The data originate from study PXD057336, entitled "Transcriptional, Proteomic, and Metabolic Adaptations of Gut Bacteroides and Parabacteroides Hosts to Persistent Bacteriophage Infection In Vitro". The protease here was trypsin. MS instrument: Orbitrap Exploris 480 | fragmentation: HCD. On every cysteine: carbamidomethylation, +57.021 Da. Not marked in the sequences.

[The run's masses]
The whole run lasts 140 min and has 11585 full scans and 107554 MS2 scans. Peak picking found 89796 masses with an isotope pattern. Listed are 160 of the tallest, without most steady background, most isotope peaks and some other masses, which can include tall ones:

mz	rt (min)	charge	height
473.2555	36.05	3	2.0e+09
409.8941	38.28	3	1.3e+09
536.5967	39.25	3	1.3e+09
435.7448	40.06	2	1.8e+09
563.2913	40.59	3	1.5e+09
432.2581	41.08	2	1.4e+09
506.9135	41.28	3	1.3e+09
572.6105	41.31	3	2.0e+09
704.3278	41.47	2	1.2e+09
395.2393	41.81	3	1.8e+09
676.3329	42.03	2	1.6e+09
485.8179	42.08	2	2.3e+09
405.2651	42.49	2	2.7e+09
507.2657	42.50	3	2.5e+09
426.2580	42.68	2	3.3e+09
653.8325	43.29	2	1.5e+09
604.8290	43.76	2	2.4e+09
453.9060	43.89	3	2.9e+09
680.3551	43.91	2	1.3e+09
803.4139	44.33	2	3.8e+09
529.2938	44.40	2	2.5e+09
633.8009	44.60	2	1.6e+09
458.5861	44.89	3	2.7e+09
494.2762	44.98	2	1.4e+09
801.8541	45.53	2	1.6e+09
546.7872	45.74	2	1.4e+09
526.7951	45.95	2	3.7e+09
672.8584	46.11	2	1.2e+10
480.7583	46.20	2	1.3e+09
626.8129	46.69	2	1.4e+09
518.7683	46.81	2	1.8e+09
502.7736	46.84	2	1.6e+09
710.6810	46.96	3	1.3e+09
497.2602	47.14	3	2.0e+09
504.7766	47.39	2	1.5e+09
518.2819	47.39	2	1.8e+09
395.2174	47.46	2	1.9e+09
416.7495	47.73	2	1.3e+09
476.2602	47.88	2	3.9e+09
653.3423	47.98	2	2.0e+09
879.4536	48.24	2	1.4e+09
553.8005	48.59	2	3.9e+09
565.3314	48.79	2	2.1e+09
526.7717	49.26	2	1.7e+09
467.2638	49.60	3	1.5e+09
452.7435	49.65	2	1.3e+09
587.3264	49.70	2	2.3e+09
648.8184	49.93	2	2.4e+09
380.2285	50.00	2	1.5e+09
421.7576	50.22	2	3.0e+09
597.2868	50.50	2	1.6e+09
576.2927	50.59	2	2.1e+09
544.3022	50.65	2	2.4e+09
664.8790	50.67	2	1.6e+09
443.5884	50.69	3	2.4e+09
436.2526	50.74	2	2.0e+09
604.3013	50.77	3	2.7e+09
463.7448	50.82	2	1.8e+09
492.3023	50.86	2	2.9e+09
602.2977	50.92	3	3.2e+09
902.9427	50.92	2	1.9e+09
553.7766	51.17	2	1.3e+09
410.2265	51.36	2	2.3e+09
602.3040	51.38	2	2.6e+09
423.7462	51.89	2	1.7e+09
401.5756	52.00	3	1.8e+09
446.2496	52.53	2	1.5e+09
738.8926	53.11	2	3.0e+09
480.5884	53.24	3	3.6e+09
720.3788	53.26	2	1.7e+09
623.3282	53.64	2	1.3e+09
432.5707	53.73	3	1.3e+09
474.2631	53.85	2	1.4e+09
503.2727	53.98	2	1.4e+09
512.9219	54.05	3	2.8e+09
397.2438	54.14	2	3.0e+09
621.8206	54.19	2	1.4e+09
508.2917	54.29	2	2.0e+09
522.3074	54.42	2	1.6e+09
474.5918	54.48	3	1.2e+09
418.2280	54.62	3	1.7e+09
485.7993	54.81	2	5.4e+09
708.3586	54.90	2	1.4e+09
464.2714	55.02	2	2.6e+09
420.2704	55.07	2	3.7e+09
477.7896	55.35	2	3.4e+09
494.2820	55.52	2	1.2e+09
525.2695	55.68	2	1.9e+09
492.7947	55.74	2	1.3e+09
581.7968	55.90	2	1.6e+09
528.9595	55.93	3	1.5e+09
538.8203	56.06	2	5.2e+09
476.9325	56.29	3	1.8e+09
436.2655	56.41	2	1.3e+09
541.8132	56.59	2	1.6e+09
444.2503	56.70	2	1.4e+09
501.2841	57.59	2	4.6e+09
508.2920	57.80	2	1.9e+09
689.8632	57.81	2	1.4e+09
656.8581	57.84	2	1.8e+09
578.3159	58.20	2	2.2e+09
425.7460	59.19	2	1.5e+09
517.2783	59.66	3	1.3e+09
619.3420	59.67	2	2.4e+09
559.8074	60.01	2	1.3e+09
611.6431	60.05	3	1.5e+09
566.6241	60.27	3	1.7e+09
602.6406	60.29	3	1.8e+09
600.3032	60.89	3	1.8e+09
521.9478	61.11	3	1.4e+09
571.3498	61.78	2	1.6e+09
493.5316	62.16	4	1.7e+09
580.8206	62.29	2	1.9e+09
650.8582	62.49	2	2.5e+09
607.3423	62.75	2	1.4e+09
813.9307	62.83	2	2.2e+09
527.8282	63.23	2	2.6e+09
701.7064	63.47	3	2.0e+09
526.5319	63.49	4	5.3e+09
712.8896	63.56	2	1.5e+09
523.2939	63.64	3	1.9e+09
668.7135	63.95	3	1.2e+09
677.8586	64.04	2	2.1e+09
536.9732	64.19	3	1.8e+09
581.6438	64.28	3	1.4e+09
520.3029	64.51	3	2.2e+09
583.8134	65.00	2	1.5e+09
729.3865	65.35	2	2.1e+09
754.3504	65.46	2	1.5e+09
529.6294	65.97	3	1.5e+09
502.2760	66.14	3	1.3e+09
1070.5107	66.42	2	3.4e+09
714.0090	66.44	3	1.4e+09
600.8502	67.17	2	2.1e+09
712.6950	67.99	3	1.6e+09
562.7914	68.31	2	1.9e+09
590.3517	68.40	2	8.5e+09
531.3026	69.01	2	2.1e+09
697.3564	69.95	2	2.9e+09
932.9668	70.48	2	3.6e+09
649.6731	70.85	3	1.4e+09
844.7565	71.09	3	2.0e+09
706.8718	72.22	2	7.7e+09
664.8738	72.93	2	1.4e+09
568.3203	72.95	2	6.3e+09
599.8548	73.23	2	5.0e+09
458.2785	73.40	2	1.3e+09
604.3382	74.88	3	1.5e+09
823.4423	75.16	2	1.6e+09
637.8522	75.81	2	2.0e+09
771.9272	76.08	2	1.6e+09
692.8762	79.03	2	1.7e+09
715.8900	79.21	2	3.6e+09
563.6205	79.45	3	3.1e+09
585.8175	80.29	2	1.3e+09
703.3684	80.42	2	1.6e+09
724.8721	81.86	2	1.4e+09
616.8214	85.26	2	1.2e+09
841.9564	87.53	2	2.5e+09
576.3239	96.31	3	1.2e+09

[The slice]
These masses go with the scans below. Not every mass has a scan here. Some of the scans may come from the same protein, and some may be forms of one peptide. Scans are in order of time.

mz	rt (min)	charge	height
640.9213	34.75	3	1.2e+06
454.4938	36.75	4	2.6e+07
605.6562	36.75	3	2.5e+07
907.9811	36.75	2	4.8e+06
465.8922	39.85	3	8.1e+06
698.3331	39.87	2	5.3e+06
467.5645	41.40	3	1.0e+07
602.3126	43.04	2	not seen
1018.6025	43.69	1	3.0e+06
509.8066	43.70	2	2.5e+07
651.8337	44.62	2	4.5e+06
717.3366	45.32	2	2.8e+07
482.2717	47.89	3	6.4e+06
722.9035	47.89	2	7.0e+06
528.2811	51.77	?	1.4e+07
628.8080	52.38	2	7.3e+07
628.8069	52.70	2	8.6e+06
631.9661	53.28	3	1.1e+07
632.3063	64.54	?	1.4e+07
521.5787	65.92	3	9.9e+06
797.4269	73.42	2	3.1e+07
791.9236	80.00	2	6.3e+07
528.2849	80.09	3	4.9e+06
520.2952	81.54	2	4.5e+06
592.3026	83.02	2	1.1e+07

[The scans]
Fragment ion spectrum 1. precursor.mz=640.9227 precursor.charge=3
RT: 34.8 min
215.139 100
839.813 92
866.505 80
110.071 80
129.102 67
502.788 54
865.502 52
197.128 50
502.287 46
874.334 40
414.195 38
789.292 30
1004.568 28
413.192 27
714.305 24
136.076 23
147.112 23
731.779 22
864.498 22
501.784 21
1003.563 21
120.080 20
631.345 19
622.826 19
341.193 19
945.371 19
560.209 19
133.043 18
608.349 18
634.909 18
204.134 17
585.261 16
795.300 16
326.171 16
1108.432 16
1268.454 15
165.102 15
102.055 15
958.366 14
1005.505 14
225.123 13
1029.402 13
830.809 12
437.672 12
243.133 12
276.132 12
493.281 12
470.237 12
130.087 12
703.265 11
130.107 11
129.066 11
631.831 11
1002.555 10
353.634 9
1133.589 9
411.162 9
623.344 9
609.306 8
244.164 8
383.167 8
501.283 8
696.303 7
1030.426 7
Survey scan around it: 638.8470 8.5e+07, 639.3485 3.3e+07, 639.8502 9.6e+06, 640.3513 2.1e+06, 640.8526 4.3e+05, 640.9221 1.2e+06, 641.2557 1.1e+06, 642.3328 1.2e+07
Possible sequences:
1. EITDGHCYACEDEHGK (99%)
Marked peaks: a1 at 102.055, immonium H at 110.071, y1-H2O at 129.102, y1-NH3 at 130.087, y1-H2O iso1 at 130.107, immonium C(cam) at 133.043, immonium Y at 136.076, y1 at 147.112, y2 at 204.134, a2 at 215.139, b2-H2O at 225.123, b2 at 243.133, b3-H2O at 326.171, y3 at 341.193, TDGH internal at 411.162, y7²⁺ at 437.672, y4 at 470.237, y14³⁺ at 560.209, y5 at 585.261, y11²⁺ at 703.265, y6 at 714.305, y12²⁺ at 731.779, y13²⁺ at 789.292, b7-H2O at 795.300, y14-H2O²⁺ at 830.809, y14²⁺ at 839.813, y7 at 874.334, y8 at 945.371, b8-H2O at 958.366, b9-H2O at 1029.402, y9 at 1108.432, y10 at 1268.454

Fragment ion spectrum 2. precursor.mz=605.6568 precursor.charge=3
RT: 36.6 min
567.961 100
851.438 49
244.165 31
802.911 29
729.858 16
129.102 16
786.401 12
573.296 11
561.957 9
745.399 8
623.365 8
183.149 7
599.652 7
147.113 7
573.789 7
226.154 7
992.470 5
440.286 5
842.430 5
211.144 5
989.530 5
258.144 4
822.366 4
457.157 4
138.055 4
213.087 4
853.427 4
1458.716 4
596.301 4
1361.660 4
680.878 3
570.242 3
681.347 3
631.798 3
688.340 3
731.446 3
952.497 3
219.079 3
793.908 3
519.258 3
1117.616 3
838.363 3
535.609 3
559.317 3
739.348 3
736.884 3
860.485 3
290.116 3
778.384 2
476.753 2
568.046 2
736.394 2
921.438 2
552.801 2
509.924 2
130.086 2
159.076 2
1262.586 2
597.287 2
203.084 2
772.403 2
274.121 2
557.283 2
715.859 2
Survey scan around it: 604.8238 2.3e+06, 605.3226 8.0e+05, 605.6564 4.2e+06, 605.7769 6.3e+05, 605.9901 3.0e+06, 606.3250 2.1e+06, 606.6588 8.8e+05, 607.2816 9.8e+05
Possible sequences:
1. LPDEDKKEEYKPVPK (99%)
Marked peaks: y1-H2O at 129.102, y1-NH3 at 130.086, y1 at 147.113, a2 at 183.149, b2 at 211.144, PD internal at 213.087, y2-H2O at 226.154, y2 at 244.165, KE internal at 258.144, y4 at 440.286, PDED internal at 457.157, y13³⁺ at 535.609, y9²⁺ at 559.317, y14³⁺ at 567.961, b5 at 570.242, prec-H2O³⁺ at 599.652, y10²⁺ at 623.365, y11²⁺ at 680.878, b11²⁺ at 688.340, y6 at 731.446, y12-H2O²⁺ at 736.394, y12-NH3²⁺ at 736.884, y12²⁺ at 745.399, b13²⁺ at 786.401, y13-H2O²⁺ at 793.908, y13²⁺ at 802.911, y14-H2O²⁺ at 842.430, y14²⁺ at 851.438, y7 at 860.485, y8 at 989.530, y9 at 1117.616

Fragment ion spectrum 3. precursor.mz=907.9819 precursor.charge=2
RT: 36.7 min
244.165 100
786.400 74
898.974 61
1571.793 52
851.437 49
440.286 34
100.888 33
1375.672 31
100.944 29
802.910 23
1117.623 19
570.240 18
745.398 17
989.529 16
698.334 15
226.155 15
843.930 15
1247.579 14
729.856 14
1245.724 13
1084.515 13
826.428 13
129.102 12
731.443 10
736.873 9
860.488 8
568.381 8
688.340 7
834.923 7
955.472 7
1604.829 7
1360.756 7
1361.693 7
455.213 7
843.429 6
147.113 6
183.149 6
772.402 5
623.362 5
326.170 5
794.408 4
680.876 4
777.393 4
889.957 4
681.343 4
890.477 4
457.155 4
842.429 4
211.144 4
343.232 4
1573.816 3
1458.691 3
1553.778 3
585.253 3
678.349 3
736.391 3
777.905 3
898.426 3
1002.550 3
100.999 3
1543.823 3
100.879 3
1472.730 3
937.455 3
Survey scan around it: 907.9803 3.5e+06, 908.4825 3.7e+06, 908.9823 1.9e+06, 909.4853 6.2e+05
Same neutral mass as scan 2, at another charge and at about the same time. Shared peaks include scan 2's y7, y8, y9, y10²⁺, y11²⁺, y12²⁺, y13²⁺ and y14²⁺.
Possible sequences:
1. LPDEDKKEEYKPVPK (99%)
Marked peaks: y1-H2O at 129.102, y1 at 147.113, a2 at 183.149, b2 at 211.144, y2-H2O at 226.155, y2 at 244.165, b3 at 326.170, y3 at 343.232, y4 at 440.286, b4 at 455.213, PDED internal at 457.155, y5 at 568.381, b5 at 570.240, PDEDK internal at 585.253, y10²⁺ at 623.362, y11²⁺ at 680.876, b11²⁺ at 688.340, b6 at 698.334, y6 at 731.443, y12-H2O²⁺ at 736.391, b12²⁺ at 736.873, y12²⁺ at 745.398, b13-H2O²⁺ at 777.393, b13²⁺ at 786.400, y13²⁺ at 802.910, b7 at 826.428, b14²⁺ at 834.923, y14-H2O²⁺ at 842.429, y14²⁺ at 851.437, y7 at 860.488, prec-H2O²⁺ at 898.974, b8-H2O at 937.455, b8 at 955.472, y8 at 989.529, b9 at 1084.515, y9 at 1117.623, y10 at 1245.724, b10 at 1247.579, y11 at 1360.756, b11 at 1375.672, b12 at 1472.730, b13-H2O at 1553.778, b13 at 1571.793

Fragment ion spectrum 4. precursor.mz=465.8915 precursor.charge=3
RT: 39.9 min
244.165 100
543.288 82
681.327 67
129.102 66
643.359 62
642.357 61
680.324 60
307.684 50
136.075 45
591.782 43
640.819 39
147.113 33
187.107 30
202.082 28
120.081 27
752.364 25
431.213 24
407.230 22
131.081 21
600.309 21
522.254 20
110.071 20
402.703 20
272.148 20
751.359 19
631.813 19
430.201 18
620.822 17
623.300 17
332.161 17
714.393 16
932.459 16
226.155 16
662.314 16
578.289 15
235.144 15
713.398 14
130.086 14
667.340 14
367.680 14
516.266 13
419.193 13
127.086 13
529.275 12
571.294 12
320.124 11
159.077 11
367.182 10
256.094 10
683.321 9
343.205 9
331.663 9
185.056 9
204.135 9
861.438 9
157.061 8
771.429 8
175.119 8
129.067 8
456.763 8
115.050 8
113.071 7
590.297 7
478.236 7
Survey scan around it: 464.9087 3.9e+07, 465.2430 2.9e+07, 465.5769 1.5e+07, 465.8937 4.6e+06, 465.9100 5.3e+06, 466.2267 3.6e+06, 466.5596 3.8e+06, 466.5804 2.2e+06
Possible sequences:
1. SNYVAGHNFTTGK (99%)
Marked peaks: immonium H at 110.071, immonium F at 120.081, y1-H2O at 129.102, y1-NH3 at 130.086, immonium Y at 136.075, y1 at 147.113, b2-NH3 at 185.056, y2-NH3 at 187.107, b2 at 202.082, y2 at 204.135, y7²⁺ at 402.703, y8²⁺ at 431.213, y10²⁺ at 516.266, y6 at 667.340, y9 at 932.459
Probable co-eluting peptide: ITRGDVAGTDYPK (3+), giving y2 at 244.165, y3 at 407.230, y4 at 522.254, b5 at 543.288, y5 at 623.300, b6 at 642.357, y6 at 680.324, b7 at 713.398, y7 at 751.359

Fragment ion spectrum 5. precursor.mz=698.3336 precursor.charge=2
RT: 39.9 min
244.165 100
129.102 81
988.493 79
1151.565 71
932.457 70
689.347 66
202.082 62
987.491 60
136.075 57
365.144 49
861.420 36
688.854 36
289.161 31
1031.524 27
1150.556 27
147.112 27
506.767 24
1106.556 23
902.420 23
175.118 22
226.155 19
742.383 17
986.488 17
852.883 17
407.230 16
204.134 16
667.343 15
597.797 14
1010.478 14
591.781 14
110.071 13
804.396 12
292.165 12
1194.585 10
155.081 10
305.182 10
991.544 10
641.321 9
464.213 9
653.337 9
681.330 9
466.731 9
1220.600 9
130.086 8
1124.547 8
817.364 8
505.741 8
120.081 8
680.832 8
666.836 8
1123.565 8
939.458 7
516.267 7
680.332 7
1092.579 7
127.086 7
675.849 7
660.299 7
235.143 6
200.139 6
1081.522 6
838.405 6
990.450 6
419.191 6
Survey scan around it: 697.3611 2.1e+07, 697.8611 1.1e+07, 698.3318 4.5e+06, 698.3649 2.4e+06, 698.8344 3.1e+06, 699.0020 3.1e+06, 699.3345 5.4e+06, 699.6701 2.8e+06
The same neutral mass as scan 4, in a different charge state and at about the same time. Recurring here: that scan's b2, y1, y2, y6, y9 and y10²⁺.
Possible sequences:
1. SNYVAGHNFTTGK (99%)
Marked peaks: immonium H at 110.071, immonium F at 120.081, y1-H2O at 129.102, y1-NH3 at 130.086, immonium Y at 136.075, y1 at 147.112, b2 at 202.082, y2 at 204.134, y3 at 305.182, b3 at 365.144, b4 at 464.213, y9²⁺ at 466.731, y10²⁺ at 516.267, y11²⁺ at 597.797, y6 at 667.343, y7 at 804.396, y8 at 861.420, y9 at 932.457, y10 at 1031.524, y11 at 1194.585

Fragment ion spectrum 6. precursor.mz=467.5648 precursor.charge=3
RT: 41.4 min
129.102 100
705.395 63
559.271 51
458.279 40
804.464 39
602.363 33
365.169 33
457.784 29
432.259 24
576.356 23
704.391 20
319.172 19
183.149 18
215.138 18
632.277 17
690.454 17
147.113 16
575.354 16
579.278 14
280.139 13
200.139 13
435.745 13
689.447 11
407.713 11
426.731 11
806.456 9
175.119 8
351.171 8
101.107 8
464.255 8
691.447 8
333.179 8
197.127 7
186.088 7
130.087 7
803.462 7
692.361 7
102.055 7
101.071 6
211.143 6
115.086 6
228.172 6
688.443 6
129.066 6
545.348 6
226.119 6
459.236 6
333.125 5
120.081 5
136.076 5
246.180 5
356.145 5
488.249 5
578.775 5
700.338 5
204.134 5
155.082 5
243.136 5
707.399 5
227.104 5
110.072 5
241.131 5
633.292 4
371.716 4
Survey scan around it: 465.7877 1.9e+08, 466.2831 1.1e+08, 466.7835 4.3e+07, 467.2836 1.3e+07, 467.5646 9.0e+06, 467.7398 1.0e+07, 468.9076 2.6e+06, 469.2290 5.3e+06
Possible sequences: no peptide assigned
Part of the spectrum fits: AGGM[Oxidation]GLISGR (2+), giving b2 at 129.066, y1 at 175.119, b3 at 186.088, y3 at 319.172, b4 at 333.125, y4 at 432.259, y6 at 602.363

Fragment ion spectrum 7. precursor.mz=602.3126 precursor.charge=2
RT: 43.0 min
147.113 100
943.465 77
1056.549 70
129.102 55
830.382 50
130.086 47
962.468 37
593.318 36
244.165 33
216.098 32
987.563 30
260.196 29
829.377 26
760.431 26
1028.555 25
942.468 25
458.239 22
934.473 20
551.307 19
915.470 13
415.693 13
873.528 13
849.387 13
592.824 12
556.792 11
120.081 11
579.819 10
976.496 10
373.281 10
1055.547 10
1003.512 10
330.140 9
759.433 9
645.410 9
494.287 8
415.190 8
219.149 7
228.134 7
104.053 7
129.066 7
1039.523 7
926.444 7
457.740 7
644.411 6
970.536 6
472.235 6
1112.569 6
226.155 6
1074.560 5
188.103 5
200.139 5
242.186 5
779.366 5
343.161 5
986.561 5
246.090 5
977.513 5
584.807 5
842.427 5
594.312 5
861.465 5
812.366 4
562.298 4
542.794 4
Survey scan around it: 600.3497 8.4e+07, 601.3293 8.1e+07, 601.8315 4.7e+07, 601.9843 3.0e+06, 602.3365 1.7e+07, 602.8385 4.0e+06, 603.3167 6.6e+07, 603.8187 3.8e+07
Possible sequences:
1. LNDTTGNVIEK (75%)
2. LNDTTGNVEIK (15%)
Two adjacent residues could be the other way round.
Marked peaks, assuming the first: y1-H2O at 129.102, y1-NH3 at 130.086, y1 at 147.113, a2 at 200.139, b2 at 228.134, b3 at 343.161, y8 at 861.465, y9 at 976.496

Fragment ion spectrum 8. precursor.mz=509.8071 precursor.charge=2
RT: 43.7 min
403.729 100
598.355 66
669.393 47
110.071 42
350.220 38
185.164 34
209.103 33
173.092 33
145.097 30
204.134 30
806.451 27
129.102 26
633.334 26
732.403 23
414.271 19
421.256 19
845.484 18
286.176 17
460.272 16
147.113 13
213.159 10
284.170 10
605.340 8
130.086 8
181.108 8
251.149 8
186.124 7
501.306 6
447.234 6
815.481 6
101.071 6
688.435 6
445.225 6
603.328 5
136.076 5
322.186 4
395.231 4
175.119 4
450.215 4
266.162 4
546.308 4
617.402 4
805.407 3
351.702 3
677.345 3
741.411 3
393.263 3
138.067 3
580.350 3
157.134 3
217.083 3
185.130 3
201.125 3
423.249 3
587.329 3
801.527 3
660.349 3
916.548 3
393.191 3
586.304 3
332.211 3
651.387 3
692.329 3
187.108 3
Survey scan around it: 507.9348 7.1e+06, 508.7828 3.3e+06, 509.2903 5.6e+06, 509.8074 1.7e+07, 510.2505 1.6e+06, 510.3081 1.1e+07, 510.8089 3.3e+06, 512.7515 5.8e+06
Possible sequences:
1. VLHAPSPIGK (99%)
Marked peaks: immonium H at 110.071, y1-H2O at 129.102, y1-NH3 at 130.086, y1 at 147.113, HA-CO internal at 181.108, a2 at 185.164, y2-H2O at 186.124, y2-NH3 at 187.108, y2 at 204.134, HA internal at 209.103, b2 at 213.159, LH internal at 251.149, LHA internal at 322.186, b3-H2O at 332.211, b3 at 350.220, b7²⁺ at 351.702, HAPS internal at 393.191, a4 at 393.263, PSPI internal at 395.231, y8²⁺ at 403.729, y4 at 414.271, b4 at 421.256, y9²⁺ at 460.272, y5 at 501.306, y6-H2O at 580.350, b6-H2O at 587.329, y6 at 598.355, b6 at 605.340, y7-H2O at 651.387, y7 at 669.393, y8 at 806.451, b8 at 815.481
Probable co-eluting peptide: TALVSVYHK (2+), giving b2 at 173.092, y2 at 284.170, b3 at 286.176, y3 at 447.234, y5 at 633.334, y6 at 732.403, y7 at 845.484

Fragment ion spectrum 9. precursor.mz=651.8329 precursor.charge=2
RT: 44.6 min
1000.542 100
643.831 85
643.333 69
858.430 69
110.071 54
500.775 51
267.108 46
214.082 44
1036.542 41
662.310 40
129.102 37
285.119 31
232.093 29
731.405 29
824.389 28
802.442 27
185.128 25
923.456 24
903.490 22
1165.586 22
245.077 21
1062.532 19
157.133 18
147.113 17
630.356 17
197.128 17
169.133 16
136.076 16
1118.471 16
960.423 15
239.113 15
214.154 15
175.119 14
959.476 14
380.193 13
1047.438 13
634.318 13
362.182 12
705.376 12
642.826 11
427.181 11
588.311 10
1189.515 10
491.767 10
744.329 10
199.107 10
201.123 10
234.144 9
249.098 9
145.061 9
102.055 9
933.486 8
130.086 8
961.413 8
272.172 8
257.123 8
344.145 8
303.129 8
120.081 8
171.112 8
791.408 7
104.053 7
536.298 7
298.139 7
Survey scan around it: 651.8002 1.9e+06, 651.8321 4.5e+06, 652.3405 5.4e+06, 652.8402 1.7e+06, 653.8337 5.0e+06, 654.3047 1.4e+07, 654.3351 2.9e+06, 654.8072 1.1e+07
Possible sequences:
1. SGSAPTATSASLPR (99%)
Marked peaks: b2 at 145.061, y1 at 175.119, b3-H2O at 214.082, b3 at 232.093, y2 at 272.172, b4-H2O at 285.119, b4 at 303.129, y10-H2O²⁺ at 491.767, y10²⁺ at 500.775, y11²⁺ at 536.298, y6 at 630.356, prec-H2O²⁺ at 642.826, y7 at 731.405, y8 at 802.442, y9 at 903.490, y10 at 1000.542
Probable co-eluting peptide: IAASSEYENYR (2+), giving b2 at 185.128, y5 at 744.329, y8 at 1047.438, y9 at 1118.471, y10 at 1189.515

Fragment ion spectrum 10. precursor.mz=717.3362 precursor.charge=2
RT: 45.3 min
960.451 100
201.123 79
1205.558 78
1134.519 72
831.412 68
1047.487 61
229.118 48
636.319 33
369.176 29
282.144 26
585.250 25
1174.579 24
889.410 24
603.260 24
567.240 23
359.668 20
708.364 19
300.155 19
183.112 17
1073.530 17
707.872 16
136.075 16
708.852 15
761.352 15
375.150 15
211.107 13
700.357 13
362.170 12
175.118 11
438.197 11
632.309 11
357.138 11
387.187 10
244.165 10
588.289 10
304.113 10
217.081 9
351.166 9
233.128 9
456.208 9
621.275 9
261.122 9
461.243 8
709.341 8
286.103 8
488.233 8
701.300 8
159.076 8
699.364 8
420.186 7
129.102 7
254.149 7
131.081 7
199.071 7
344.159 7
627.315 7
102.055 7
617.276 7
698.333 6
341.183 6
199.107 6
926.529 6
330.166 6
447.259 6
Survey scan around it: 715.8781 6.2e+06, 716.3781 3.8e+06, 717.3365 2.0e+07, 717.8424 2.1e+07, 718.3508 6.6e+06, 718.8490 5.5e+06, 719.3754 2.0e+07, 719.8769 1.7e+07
Possible sequences:
1. EVASSEIPCSGAAR (99%)
Marked peaks: a1 at 102.055, AS-CO internal at 131.081, AS internal at 159.076, y1 at 175.118, SE-H2O internal at 199.071, a2 at 201.123, b2-H2O at 211.107, SE internal at 217.081, b2 at 229.118, b3-H2O at 282.144, SSE-H2O internal at 286.103, b3 at 300.155, SSE internal at 304.113, SEI internal at 330.166, y7²⁺ at 359.668, b4-H2O at 369.176, ASSE internal at 375.150, b4 at 387.187, b5-H2O at 456.208, y5 at 461.243, b6-H2O at 585.250, b6 at 603.260, y6 at 621.275, b7-H2O at 698.333, y7-NH3 at 701.300, y8 at 831.412, y9 at 960.451, y10 at 1047.487, y11 at 1134.519, y12 at 1205.558
Probable co-eluting peptide: YPTIAQENGTQGR (2+), giving b2 at 261.122, b3 at 362.170, y6 at 632.309, y7 at 761.352, y8 at 889.410, y10 at 1073.530, y11 at 1174.579

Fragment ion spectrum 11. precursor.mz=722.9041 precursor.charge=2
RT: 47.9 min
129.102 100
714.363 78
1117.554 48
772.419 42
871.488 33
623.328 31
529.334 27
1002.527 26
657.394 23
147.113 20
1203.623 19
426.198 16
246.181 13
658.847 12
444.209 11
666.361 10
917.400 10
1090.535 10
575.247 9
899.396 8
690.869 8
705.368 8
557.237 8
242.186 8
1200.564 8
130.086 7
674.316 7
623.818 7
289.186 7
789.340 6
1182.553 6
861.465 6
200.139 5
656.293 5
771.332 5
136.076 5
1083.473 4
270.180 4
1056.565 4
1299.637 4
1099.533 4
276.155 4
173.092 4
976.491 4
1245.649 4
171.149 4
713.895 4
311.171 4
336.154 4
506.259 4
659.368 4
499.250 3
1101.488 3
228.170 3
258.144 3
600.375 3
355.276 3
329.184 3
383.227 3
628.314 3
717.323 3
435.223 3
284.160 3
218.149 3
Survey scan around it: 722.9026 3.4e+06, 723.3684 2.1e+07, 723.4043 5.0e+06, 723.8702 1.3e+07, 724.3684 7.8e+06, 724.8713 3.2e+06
Possible sequences:
1. IKLNDTTGNVIEK (90%)
Marked peaks: y1-H2O at 129.102, y1-NH3 at 130.086, y1 at 147.113, b2 at 242.186, y2-H2O at 258.144, y2 at 276.155, y6 at 659.368, y12²⁺ at 666.361, prec-H2O²⁺ at 713.895, y8 at 861.465, y9 at 976.491, b10 at 1056.565, y10 at 1090.535, y11 at 1203.623
Probable co-eluting peptide: EAKDMVDGAPSVVK (2+), giving y2 at 246.181, b4 at 444.209, y5 at 529.334, b5 at 575.247, y7 at 657.394, b6 at 674.316, y8 at 772.419, b7 at 789.340, y9 at 871.488, b9 at 917.400, y10 at 1002.527, b11 at 1101.488, y11 at 1117.554, y12 at 1245.649

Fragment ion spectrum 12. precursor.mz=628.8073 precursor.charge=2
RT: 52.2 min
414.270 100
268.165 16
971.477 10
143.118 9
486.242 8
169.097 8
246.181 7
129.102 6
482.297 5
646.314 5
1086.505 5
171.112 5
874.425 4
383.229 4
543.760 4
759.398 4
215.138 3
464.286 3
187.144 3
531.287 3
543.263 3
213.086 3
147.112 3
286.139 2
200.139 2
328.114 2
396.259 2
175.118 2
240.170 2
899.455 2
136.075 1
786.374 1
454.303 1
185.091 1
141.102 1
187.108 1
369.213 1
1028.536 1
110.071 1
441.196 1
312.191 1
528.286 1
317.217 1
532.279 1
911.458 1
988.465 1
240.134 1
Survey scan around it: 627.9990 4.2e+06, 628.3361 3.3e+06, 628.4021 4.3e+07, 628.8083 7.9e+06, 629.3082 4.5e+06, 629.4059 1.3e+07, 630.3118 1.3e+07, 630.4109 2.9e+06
Possible sequences:
1. AVDPDLDGEAVR (99%)
Marked peaks: a2 at 143.118, b2 at 171.112, y1 at 175.118, b3 at 286.139, DPD internal at 328.114, DPDL internal at 441.196, y9²⁺ at 486.242, y5 at 531.287, y10²⁺ at 543.760, y6 at 646.314, y7 at 759.398, y8 at 874.425, y9 at 971.477, y10 at 1086.505

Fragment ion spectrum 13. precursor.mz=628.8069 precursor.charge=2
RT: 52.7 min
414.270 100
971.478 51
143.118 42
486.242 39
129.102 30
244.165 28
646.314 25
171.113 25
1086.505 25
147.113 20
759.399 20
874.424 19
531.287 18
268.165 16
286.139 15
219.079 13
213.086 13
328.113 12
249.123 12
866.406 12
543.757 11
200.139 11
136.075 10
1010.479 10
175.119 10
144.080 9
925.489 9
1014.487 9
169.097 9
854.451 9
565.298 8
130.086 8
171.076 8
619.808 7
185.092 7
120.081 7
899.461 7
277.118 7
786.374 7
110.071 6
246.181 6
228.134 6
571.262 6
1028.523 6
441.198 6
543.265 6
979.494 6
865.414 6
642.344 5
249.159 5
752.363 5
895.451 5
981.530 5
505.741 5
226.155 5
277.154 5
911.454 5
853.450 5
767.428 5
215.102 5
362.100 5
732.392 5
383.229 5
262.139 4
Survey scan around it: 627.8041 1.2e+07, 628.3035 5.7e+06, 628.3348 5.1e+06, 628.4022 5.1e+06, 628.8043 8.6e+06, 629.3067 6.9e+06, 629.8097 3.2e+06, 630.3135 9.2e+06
Same precursor as scan 12 and at about the same time. The peaks in common include scan 12's y5, y6, y7, y8, y9, y9²⁺, y10 and y10²⁺.
Possible sequences:
1. AVDPDLDGEAVR (99%)
Marked peaks: a2 at 143.118, b2 at 171.113, y1 at 175.119, b3 at 286.139, DPD internal at 328.113, DPDL internal at 441.198, y9²⁺ at 486.242, y5 at 531.287, y10²⁺ at 543.757, prec-H2O²⁺ at 619.808, y6 at 646.314, y7 at 759.399, y8 at 874.424, y9 at 971.478, y10 at 1086.505

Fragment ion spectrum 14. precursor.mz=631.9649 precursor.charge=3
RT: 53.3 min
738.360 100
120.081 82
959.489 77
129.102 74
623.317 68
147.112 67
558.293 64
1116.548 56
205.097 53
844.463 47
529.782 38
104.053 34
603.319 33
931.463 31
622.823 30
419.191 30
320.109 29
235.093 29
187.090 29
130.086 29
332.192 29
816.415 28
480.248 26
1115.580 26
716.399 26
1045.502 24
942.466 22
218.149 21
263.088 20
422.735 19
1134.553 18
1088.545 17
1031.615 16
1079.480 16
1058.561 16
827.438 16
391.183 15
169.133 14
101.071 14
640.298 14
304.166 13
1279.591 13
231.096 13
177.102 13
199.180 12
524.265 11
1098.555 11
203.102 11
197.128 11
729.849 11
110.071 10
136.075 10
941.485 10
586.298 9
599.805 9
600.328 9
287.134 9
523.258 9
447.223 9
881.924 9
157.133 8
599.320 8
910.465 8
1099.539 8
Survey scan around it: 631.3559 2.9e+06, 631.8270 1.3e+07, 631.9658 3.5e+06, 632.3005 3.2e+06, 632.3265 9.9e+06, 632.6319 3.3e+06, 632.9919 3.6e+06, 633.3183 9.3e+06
Possible sequences:
1. MMGVPVTVNKEDNSNMK (90%)
Marked peaks: immonium M at 104.053, y1-H2O at 129.102, y1-NH3 at 130.086, y1 at 147.112, a2 at 235.093, b2 at 263.088, b3 at 320.109, y11²⁺ at 640.298, y13-NH3²⁺ at 729.849, y13²⁺ at 738.360, y16²⁺ at 881.924, y9 at 1079.480, y11 at 1279.591

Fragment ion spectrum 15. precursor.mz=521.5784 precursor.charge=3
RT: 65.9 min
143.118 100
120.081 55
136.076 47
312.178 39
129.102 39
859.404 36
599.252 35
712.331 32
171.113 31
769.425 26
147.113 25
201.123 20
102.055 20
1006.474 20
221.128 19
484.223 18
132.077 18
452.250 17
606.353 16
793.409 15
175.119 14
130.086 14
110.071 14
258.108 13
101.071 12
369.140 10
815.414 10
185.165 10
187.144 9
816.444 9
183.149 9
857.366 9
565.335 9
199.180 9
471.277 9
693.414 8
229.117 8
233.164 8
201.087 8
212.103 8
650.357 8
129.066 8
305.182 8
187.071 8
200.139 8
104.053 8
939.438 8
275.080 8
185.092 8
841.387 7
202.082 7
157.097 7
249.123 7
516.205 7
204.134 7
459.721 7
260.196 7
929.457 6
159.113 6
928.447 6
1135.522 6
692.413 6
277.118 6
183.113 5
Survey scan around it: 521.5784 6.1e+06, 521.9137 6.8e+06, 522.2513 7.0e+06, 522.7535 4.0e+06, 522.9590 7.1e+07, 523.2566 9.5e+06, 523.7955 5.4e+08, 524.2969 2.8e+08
Possible sequences:
1. AVEGAEFFIDGDHR (99%)
Marked peaks: GA-CO internal at 101.071, immonium E at 102.055, immonium H at 110.071, immonium F at 120.081, GA internal at 129.066, a2 at 143.118, b2 at 171.113, y1 at 175.119, EG internal at 187.071, AE internal at 201.087, VE-CO internal at 201.123, VE internal at 229.117, EF-CO internal at 249.123, EGA internal at 258.108, EF internal at 277.118, y2 at 312.178, y4 at 484.223, y5 at 599.252, y6 at 712.331, y7-H2O at 841.387, y7 at 859.404, y8 at 1006.474, y9 at 1135.522
Probable co-eluting peptide: NCGFIFTGK (2+), giving y1 at 147.113, y2 at 204.134, b2 at 275.080, y3 at 305.182, y4 at 452.250, y5 at 565.335, y7 at 769.425, y8 at 929.457

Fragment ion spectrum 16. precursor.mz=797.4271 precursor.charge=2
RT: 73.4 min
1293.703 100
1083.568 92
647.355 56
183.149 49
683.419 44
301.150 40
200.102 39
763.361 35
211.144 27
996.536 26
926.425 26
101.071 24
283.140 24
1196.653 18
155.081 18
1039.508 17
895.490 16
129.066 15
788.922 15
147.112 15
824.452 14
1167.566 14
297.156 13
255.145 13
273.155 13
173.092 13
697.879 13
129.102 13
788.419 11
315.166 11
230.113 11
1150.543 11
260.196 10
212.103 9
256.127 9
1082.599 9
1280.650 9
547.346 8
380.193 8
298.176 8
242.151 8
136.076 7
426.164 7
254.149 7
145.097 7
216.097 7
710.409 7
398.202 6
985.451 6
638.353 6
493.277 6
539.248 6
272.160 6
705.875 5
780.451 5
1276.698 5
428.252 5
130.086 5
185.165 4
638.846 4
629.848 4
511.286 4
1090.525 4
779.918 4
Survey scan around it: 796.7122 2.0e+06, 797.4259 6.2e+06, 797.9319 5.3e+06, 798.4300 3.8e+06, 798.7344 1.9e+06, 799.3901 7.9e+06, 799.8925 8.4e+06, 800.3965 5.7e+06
Possible sequences:
1. AGATPISTANYSSLLK (99%)
Marked peaks: a2 at 101.071, b2 at 129.066, y1-H2O at 129.102, y1-NH3 at 130.086, immonium Y at 136.076, AT-CO internal at 145.097, y1 at 147.112, AT-H2O internal at 155.081, AT internal at 173.092, PI-CO internal at 183.149, b3 at 200.102, PI internal at 211.144, GAT-H2O internal at 212.103, GAT internal at 230.113, y2 at 260.196, a4 at 273.155, b4-H2O at 283.140, PIS internal at 298.176, b4 at 301.150, b5-H2O at 380.193, b5 at 398.202, b6-H2O at 493.277, b6 at 511.286, y5 at 547.346, y12-H2O²⁺ at 638.353, y12-NH3²⁺ at 638.846, y12²⁺ at 647.355, y13²⁺ at 697.879, y6 at 710.409, prec-H2O²⁺ at 788.419, prec-H2O²⁺ iso1 at 788.922, y7 at 824.452, y8 at 895.490, y9 at 996.536, y10 at 1083.568, y11 at 1196.653, y12 at 1293.703
Probable co-eluting peptide: VSQIQLYPNEFEK (2+), giving b3 at 315.166, b4 at 428.252, y6 at 763.361, y7 at 926.425, y8 at 1039.508, y9 at 1167.566, y10 at 1280.650

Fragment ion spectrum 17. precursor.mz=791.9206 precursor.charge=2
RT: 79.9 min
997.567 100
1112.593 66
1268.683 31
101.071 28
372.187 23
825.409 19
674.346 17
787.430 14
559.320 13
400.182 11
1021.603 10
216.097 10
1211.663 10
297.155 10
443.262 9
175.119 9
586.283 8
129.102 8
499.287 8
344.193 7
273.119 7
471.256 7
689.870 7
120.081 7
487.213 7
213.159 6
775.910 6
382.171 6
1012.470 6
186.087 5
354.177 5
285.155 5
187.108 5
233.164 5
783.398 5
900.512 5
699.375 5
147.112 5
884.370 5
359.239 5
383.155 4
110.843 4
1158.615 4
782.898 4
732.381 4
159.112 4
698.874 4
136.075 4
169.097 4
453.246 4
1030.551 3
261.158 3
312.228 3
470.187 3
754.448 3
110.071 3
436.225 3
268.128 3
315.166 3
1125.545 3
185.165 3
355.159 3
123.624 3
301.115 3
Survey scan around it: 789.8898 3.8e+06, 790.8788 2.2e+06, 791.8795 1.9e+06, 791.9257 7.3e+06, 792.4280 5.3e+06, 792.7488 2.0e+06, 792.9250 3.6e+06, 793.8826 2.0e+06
Possible sequences:
1. VSQGVDPLLDAEAIR (99%)
Marked peaks: immonium Q at 101.071, a2 at 159.112, b2-H2O at 169.097, y1 at 175.119, QG internal at 186.087, b2 at 187.108, SQ internal at 216.097, SQG internal at 273.119, QGV internal at 285.155, b3-H2O at 297.155, b3 at 315.166, a4 at 344.193, b4-H2O at 354.177, b4-NH3 at 355.159, y3 at 359.239, b4 at 372.187, QGVD internal at 400.182, a5 at 443.262, b5-H2O at 453.246, b5 at 471.256, y9²⁺ at 499.287, y5 at 559.320, b6 at 586.283, y6 at 674.346, y13-H2O²⁺ at 689.870, y13²⁺ at 698.874, y13²⁺ iso1 at 699.375, y7 at 787.430, y8 at 900.512, y9 at 997.567, y10 at 1112.593, y11 at 1211.663, y12 at 1268.683

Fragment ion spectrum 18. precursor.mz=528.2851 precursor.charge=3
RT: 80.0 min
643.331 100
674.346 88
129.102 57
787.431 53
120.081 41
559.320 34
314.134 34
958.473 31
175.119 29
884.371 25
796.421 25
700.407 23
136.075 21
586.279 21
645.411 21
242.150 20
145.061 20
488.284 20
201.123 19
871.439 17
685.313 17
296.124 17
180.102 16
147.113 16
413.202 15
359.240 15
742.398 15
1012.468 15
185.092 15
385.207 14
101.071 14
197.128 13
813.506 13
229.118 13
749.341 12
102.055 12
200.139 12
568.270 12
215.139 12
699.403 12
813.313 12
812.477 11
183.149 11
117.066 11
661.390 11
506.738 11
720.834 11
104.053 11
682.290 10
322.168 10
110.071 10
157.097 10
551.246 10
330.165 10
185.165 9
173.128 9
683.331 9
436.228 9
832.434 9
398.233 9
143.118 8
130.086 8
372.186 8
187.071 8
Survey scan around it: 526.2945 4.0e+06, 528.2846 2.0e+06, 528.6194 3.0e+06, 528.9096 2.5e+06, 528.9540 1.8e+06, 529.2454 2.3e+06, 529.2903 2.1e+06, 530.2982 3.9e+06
The same neutral mass as scan 17, at another charge and at about the same time. Recurring here: that scan's b4, b6, y1, y3, y5, y6 and y7.
Possible sequences:
1. VSQGVDPLLDAEAIR (99%)
Marked peaks: immonium Q at 101.071, immonium E at 102.055, y1 at 175.119, y3 at 359.240, b4 at 372.186, y7-H2O²⁺ at 385.207, y4 at 488.284, y5 at 559.320, b6-H2O at 568.270, b6 at 586.279, y6 at 674.346, b7 at 683.331, y14²⁺ at 742.398, y7 at 787.431, b8 at 796.421

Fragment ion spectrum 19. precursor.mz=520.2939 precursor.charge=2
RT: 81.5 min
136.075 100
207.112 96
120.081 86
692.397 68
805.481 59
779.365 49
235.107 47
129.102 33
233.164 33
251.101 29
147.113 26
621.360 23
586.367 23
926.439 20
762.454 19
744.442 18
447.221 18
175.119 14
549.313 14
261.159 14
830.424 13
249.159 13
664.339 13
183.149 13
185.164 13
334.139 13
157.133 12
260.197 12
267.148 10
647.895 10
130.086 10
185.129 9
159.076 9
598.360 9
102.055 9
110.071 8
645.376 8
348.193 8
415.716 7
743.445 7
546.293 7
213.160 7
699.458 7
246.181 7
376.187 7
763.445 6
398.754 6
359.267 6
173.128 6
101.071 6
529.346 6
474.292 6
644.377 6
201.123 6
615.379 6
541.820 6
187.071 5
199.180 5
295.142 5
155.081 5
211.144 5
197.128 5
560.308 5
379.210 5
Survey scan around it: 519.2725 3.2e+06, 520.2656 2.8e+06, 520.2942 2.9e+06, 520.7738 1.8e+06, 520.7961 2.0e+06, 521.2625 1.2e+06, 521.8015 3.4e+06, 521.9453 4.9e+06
Possible sequences:
1. AYIAFDLVK (99%)
Marked peaks: immonium F at 120.081, y1-H2O at 129.102, y1-NH3 at 130.086, immonium Y at 136.075, y1 at 147.113, IA-CO internal at 157.133, IA internal at 185.129, LV-CO internal at 185.164, a2 at 207.112, LV internal at 213.160, b2 at 235.107, y2 at 246.181, AFD internal at 334.139, b3 at 348.193, y3 at 359.267, IAFD internal at 447.221, y4 at 474.292, y5 at 621.360, y6 at 692.397, y7 at 805.481
Probable co-eluting peptide: LFDDGLGFR (2+), giving y1 at 175.119, b2 at 261.159, b3 at 376.187, y3 at 379.210, y5 at 549.313, y6 at 664.339, y7 at 779.365, y8 at 926.439

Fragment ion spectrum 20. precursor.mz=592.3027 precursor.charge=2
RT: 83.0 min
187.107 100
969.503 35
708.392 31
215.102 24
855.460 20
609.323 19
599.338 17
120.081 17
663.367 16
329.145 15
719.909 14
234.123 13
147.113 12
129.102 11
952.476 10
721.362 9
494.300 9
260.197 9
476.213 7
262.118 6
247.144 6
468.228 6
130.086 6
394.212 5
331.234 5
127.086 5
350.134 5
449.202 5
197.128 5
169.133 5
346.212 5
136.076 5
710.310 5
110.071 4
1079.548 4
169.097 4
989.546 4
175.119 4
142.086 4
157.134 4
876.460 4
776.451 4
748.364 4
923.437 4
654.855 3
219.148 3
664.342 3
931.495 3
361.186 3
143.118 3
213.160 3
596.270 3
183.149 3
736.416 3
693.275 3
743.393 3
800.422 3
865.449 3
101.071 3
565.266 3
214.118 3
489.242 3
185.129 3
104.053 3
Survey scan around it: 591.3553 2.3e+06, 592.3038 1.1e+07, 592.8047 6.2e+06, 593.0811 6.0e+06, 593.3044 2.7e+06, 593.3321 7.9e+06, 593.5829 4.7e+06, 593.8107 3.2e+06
Possible sequences:
1. DVNFVDYAIK (99%)
Marked peaks: immonium F at 120.081, y1-H2O at 129.102, y1-NH3 at 130.086, immonium Y at 136.076, y1 at 147.113, AI-CO internal at 157.134, AI internal at 185.129, a2 at 187.107, VN internal at 214.118, b2 at 215.102, FV-CO internal at 219.148, NF-CO internal at 234.123, FV internal at 247.144, y2 at 260.197, NF internal at 262.118, b3 at 329.145, y3 at 331.234, DYA internal at 350.134, VNF internal at 361.186, VDYA internal at 449.202, b4 at 476.213, y4 at 494.300, y5 at 609.323, y6 at 708.392, y7 at 855.460, y8-NH3 at 952.476, y8 at 969.503
Probable co-eluting peptide: LGHADAVGPILQGIARPVNDLSR (4+), giving y1 at 175.119, b7 at 664.342, b8 at 721.362, y7 at 800.422, b10 at 931.495

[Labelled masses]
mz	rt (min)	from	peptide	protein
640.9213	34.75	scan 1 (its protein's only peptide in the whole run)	EITDGHCYACEDEHGK	N-acetyltransferase domain-containing protein (A0A139LQQ6) (rests on one peptide)
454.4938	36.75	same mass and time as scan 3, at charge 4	LPDEDKKEEYKPVPK	M56 family peptidase (A0AB37MCX2)
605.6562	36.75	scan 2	LPDEDKKEEYKPVPK	M56 family peptidase (A0AB37MCX2)
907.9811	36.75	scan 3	LPDEDKKEEYKPVPK	M56 family peptidase (A0AB37MCX2)
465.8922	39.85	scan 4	SNYVAGHNFTTGK	SusD family protein (A0A6N2VH70)
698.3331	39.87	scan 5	SNYVAGHNFTTGK	SusD family protein (A0A6N2VH70)
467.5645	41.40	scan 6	no label	-
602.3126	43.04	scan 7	LNDTTGNVIEK (uncertain)	Transporter, small conductance mechanosensitive ion channel MscS family protein (A0A139LJL0), if the peptide is right
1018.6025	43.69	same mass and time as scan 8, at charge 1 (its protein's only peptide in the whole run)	VLHAPSPIGK	CDP-alcohol phosphatidyltransferase (A0A6N2VBH4) (rests on one peptide)
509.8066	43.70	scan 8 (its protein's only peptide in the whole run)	VLHAPSPIGK	CDP-alcohol phosphatidyltransferase (A0A6N2VBH4) (rests on one peptide)
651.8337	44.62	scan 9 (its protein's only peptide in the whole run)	SGSAPTATSASLPR	histidine kinase (A0A415N8B8) (rests on one peptide)
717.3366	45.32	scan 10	EVASSEIPCSGAAR	SusD family protein (A0A6N2VH70)
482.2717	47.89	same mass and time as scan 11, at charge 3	IKLNDTTGNVIEK	Transporter, small conductance mechanosensitive ion channel MscS family protein (A0A139LJL0)
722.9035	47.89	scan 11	IKLNDTTGNVIEK	Transporter, small conductance mechanosensitive ion channel MscS family protein (A0A139LJL0)
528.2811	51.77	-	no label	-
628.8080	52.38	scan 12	AVDPDLDGEAVR	M56 family peptidase (A0AB37MCX2)
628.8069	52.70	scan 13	AVDPDLDGEAVR	M56 family peptidase (A0AB37MCX2)
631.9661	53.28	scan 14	MMGVPVTVNKEDNSNMK	M56 family peptidase (A0AB37MCX2)
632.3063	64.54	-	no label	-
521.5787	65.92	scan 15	AVEGAEFFIDGDHR	M56 family peptidase (A0AB37MCX2)
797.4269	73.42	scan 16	AGATPISTANYSSLLK	SusD family protein (A0A6N2VH70)
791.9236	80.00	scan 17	VSQGVDPLLDAEAIR	M56 family peptidase (A0AB37MCX2)
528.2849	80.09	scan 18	VSQGVDPLLDAEAIR	M56 family peptidase (A0AB37MCX2)
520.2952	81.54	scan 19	AYIAFDLVK	SusD family protein (A0A6N2VH70)
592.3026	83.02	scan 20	DVNFVDYAIK	SusD family protein (A0A6N2VH70)

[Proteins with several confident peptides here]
- Scans 2, 3, 12, 13, 14, 15, 17 and 18: 5 peptides of M56 family peptidase (DWZ32_03930, A0AB37MCX2, Bacteroides intestinalis). These scans cover residues 353-366, 401-417, 497-508, 538-552 and 631-645 of its 676 residues.
- Scans 4, 5, 10, 16, 19 and 20: 5 peptides of SusD family protein (BILFYP9_02632, A0A6N2VH70, Bacteroides intestinalis). These scans cover residues 144-152, 200-213, 358-367, 450-465 and 550-562 of its 588 residues.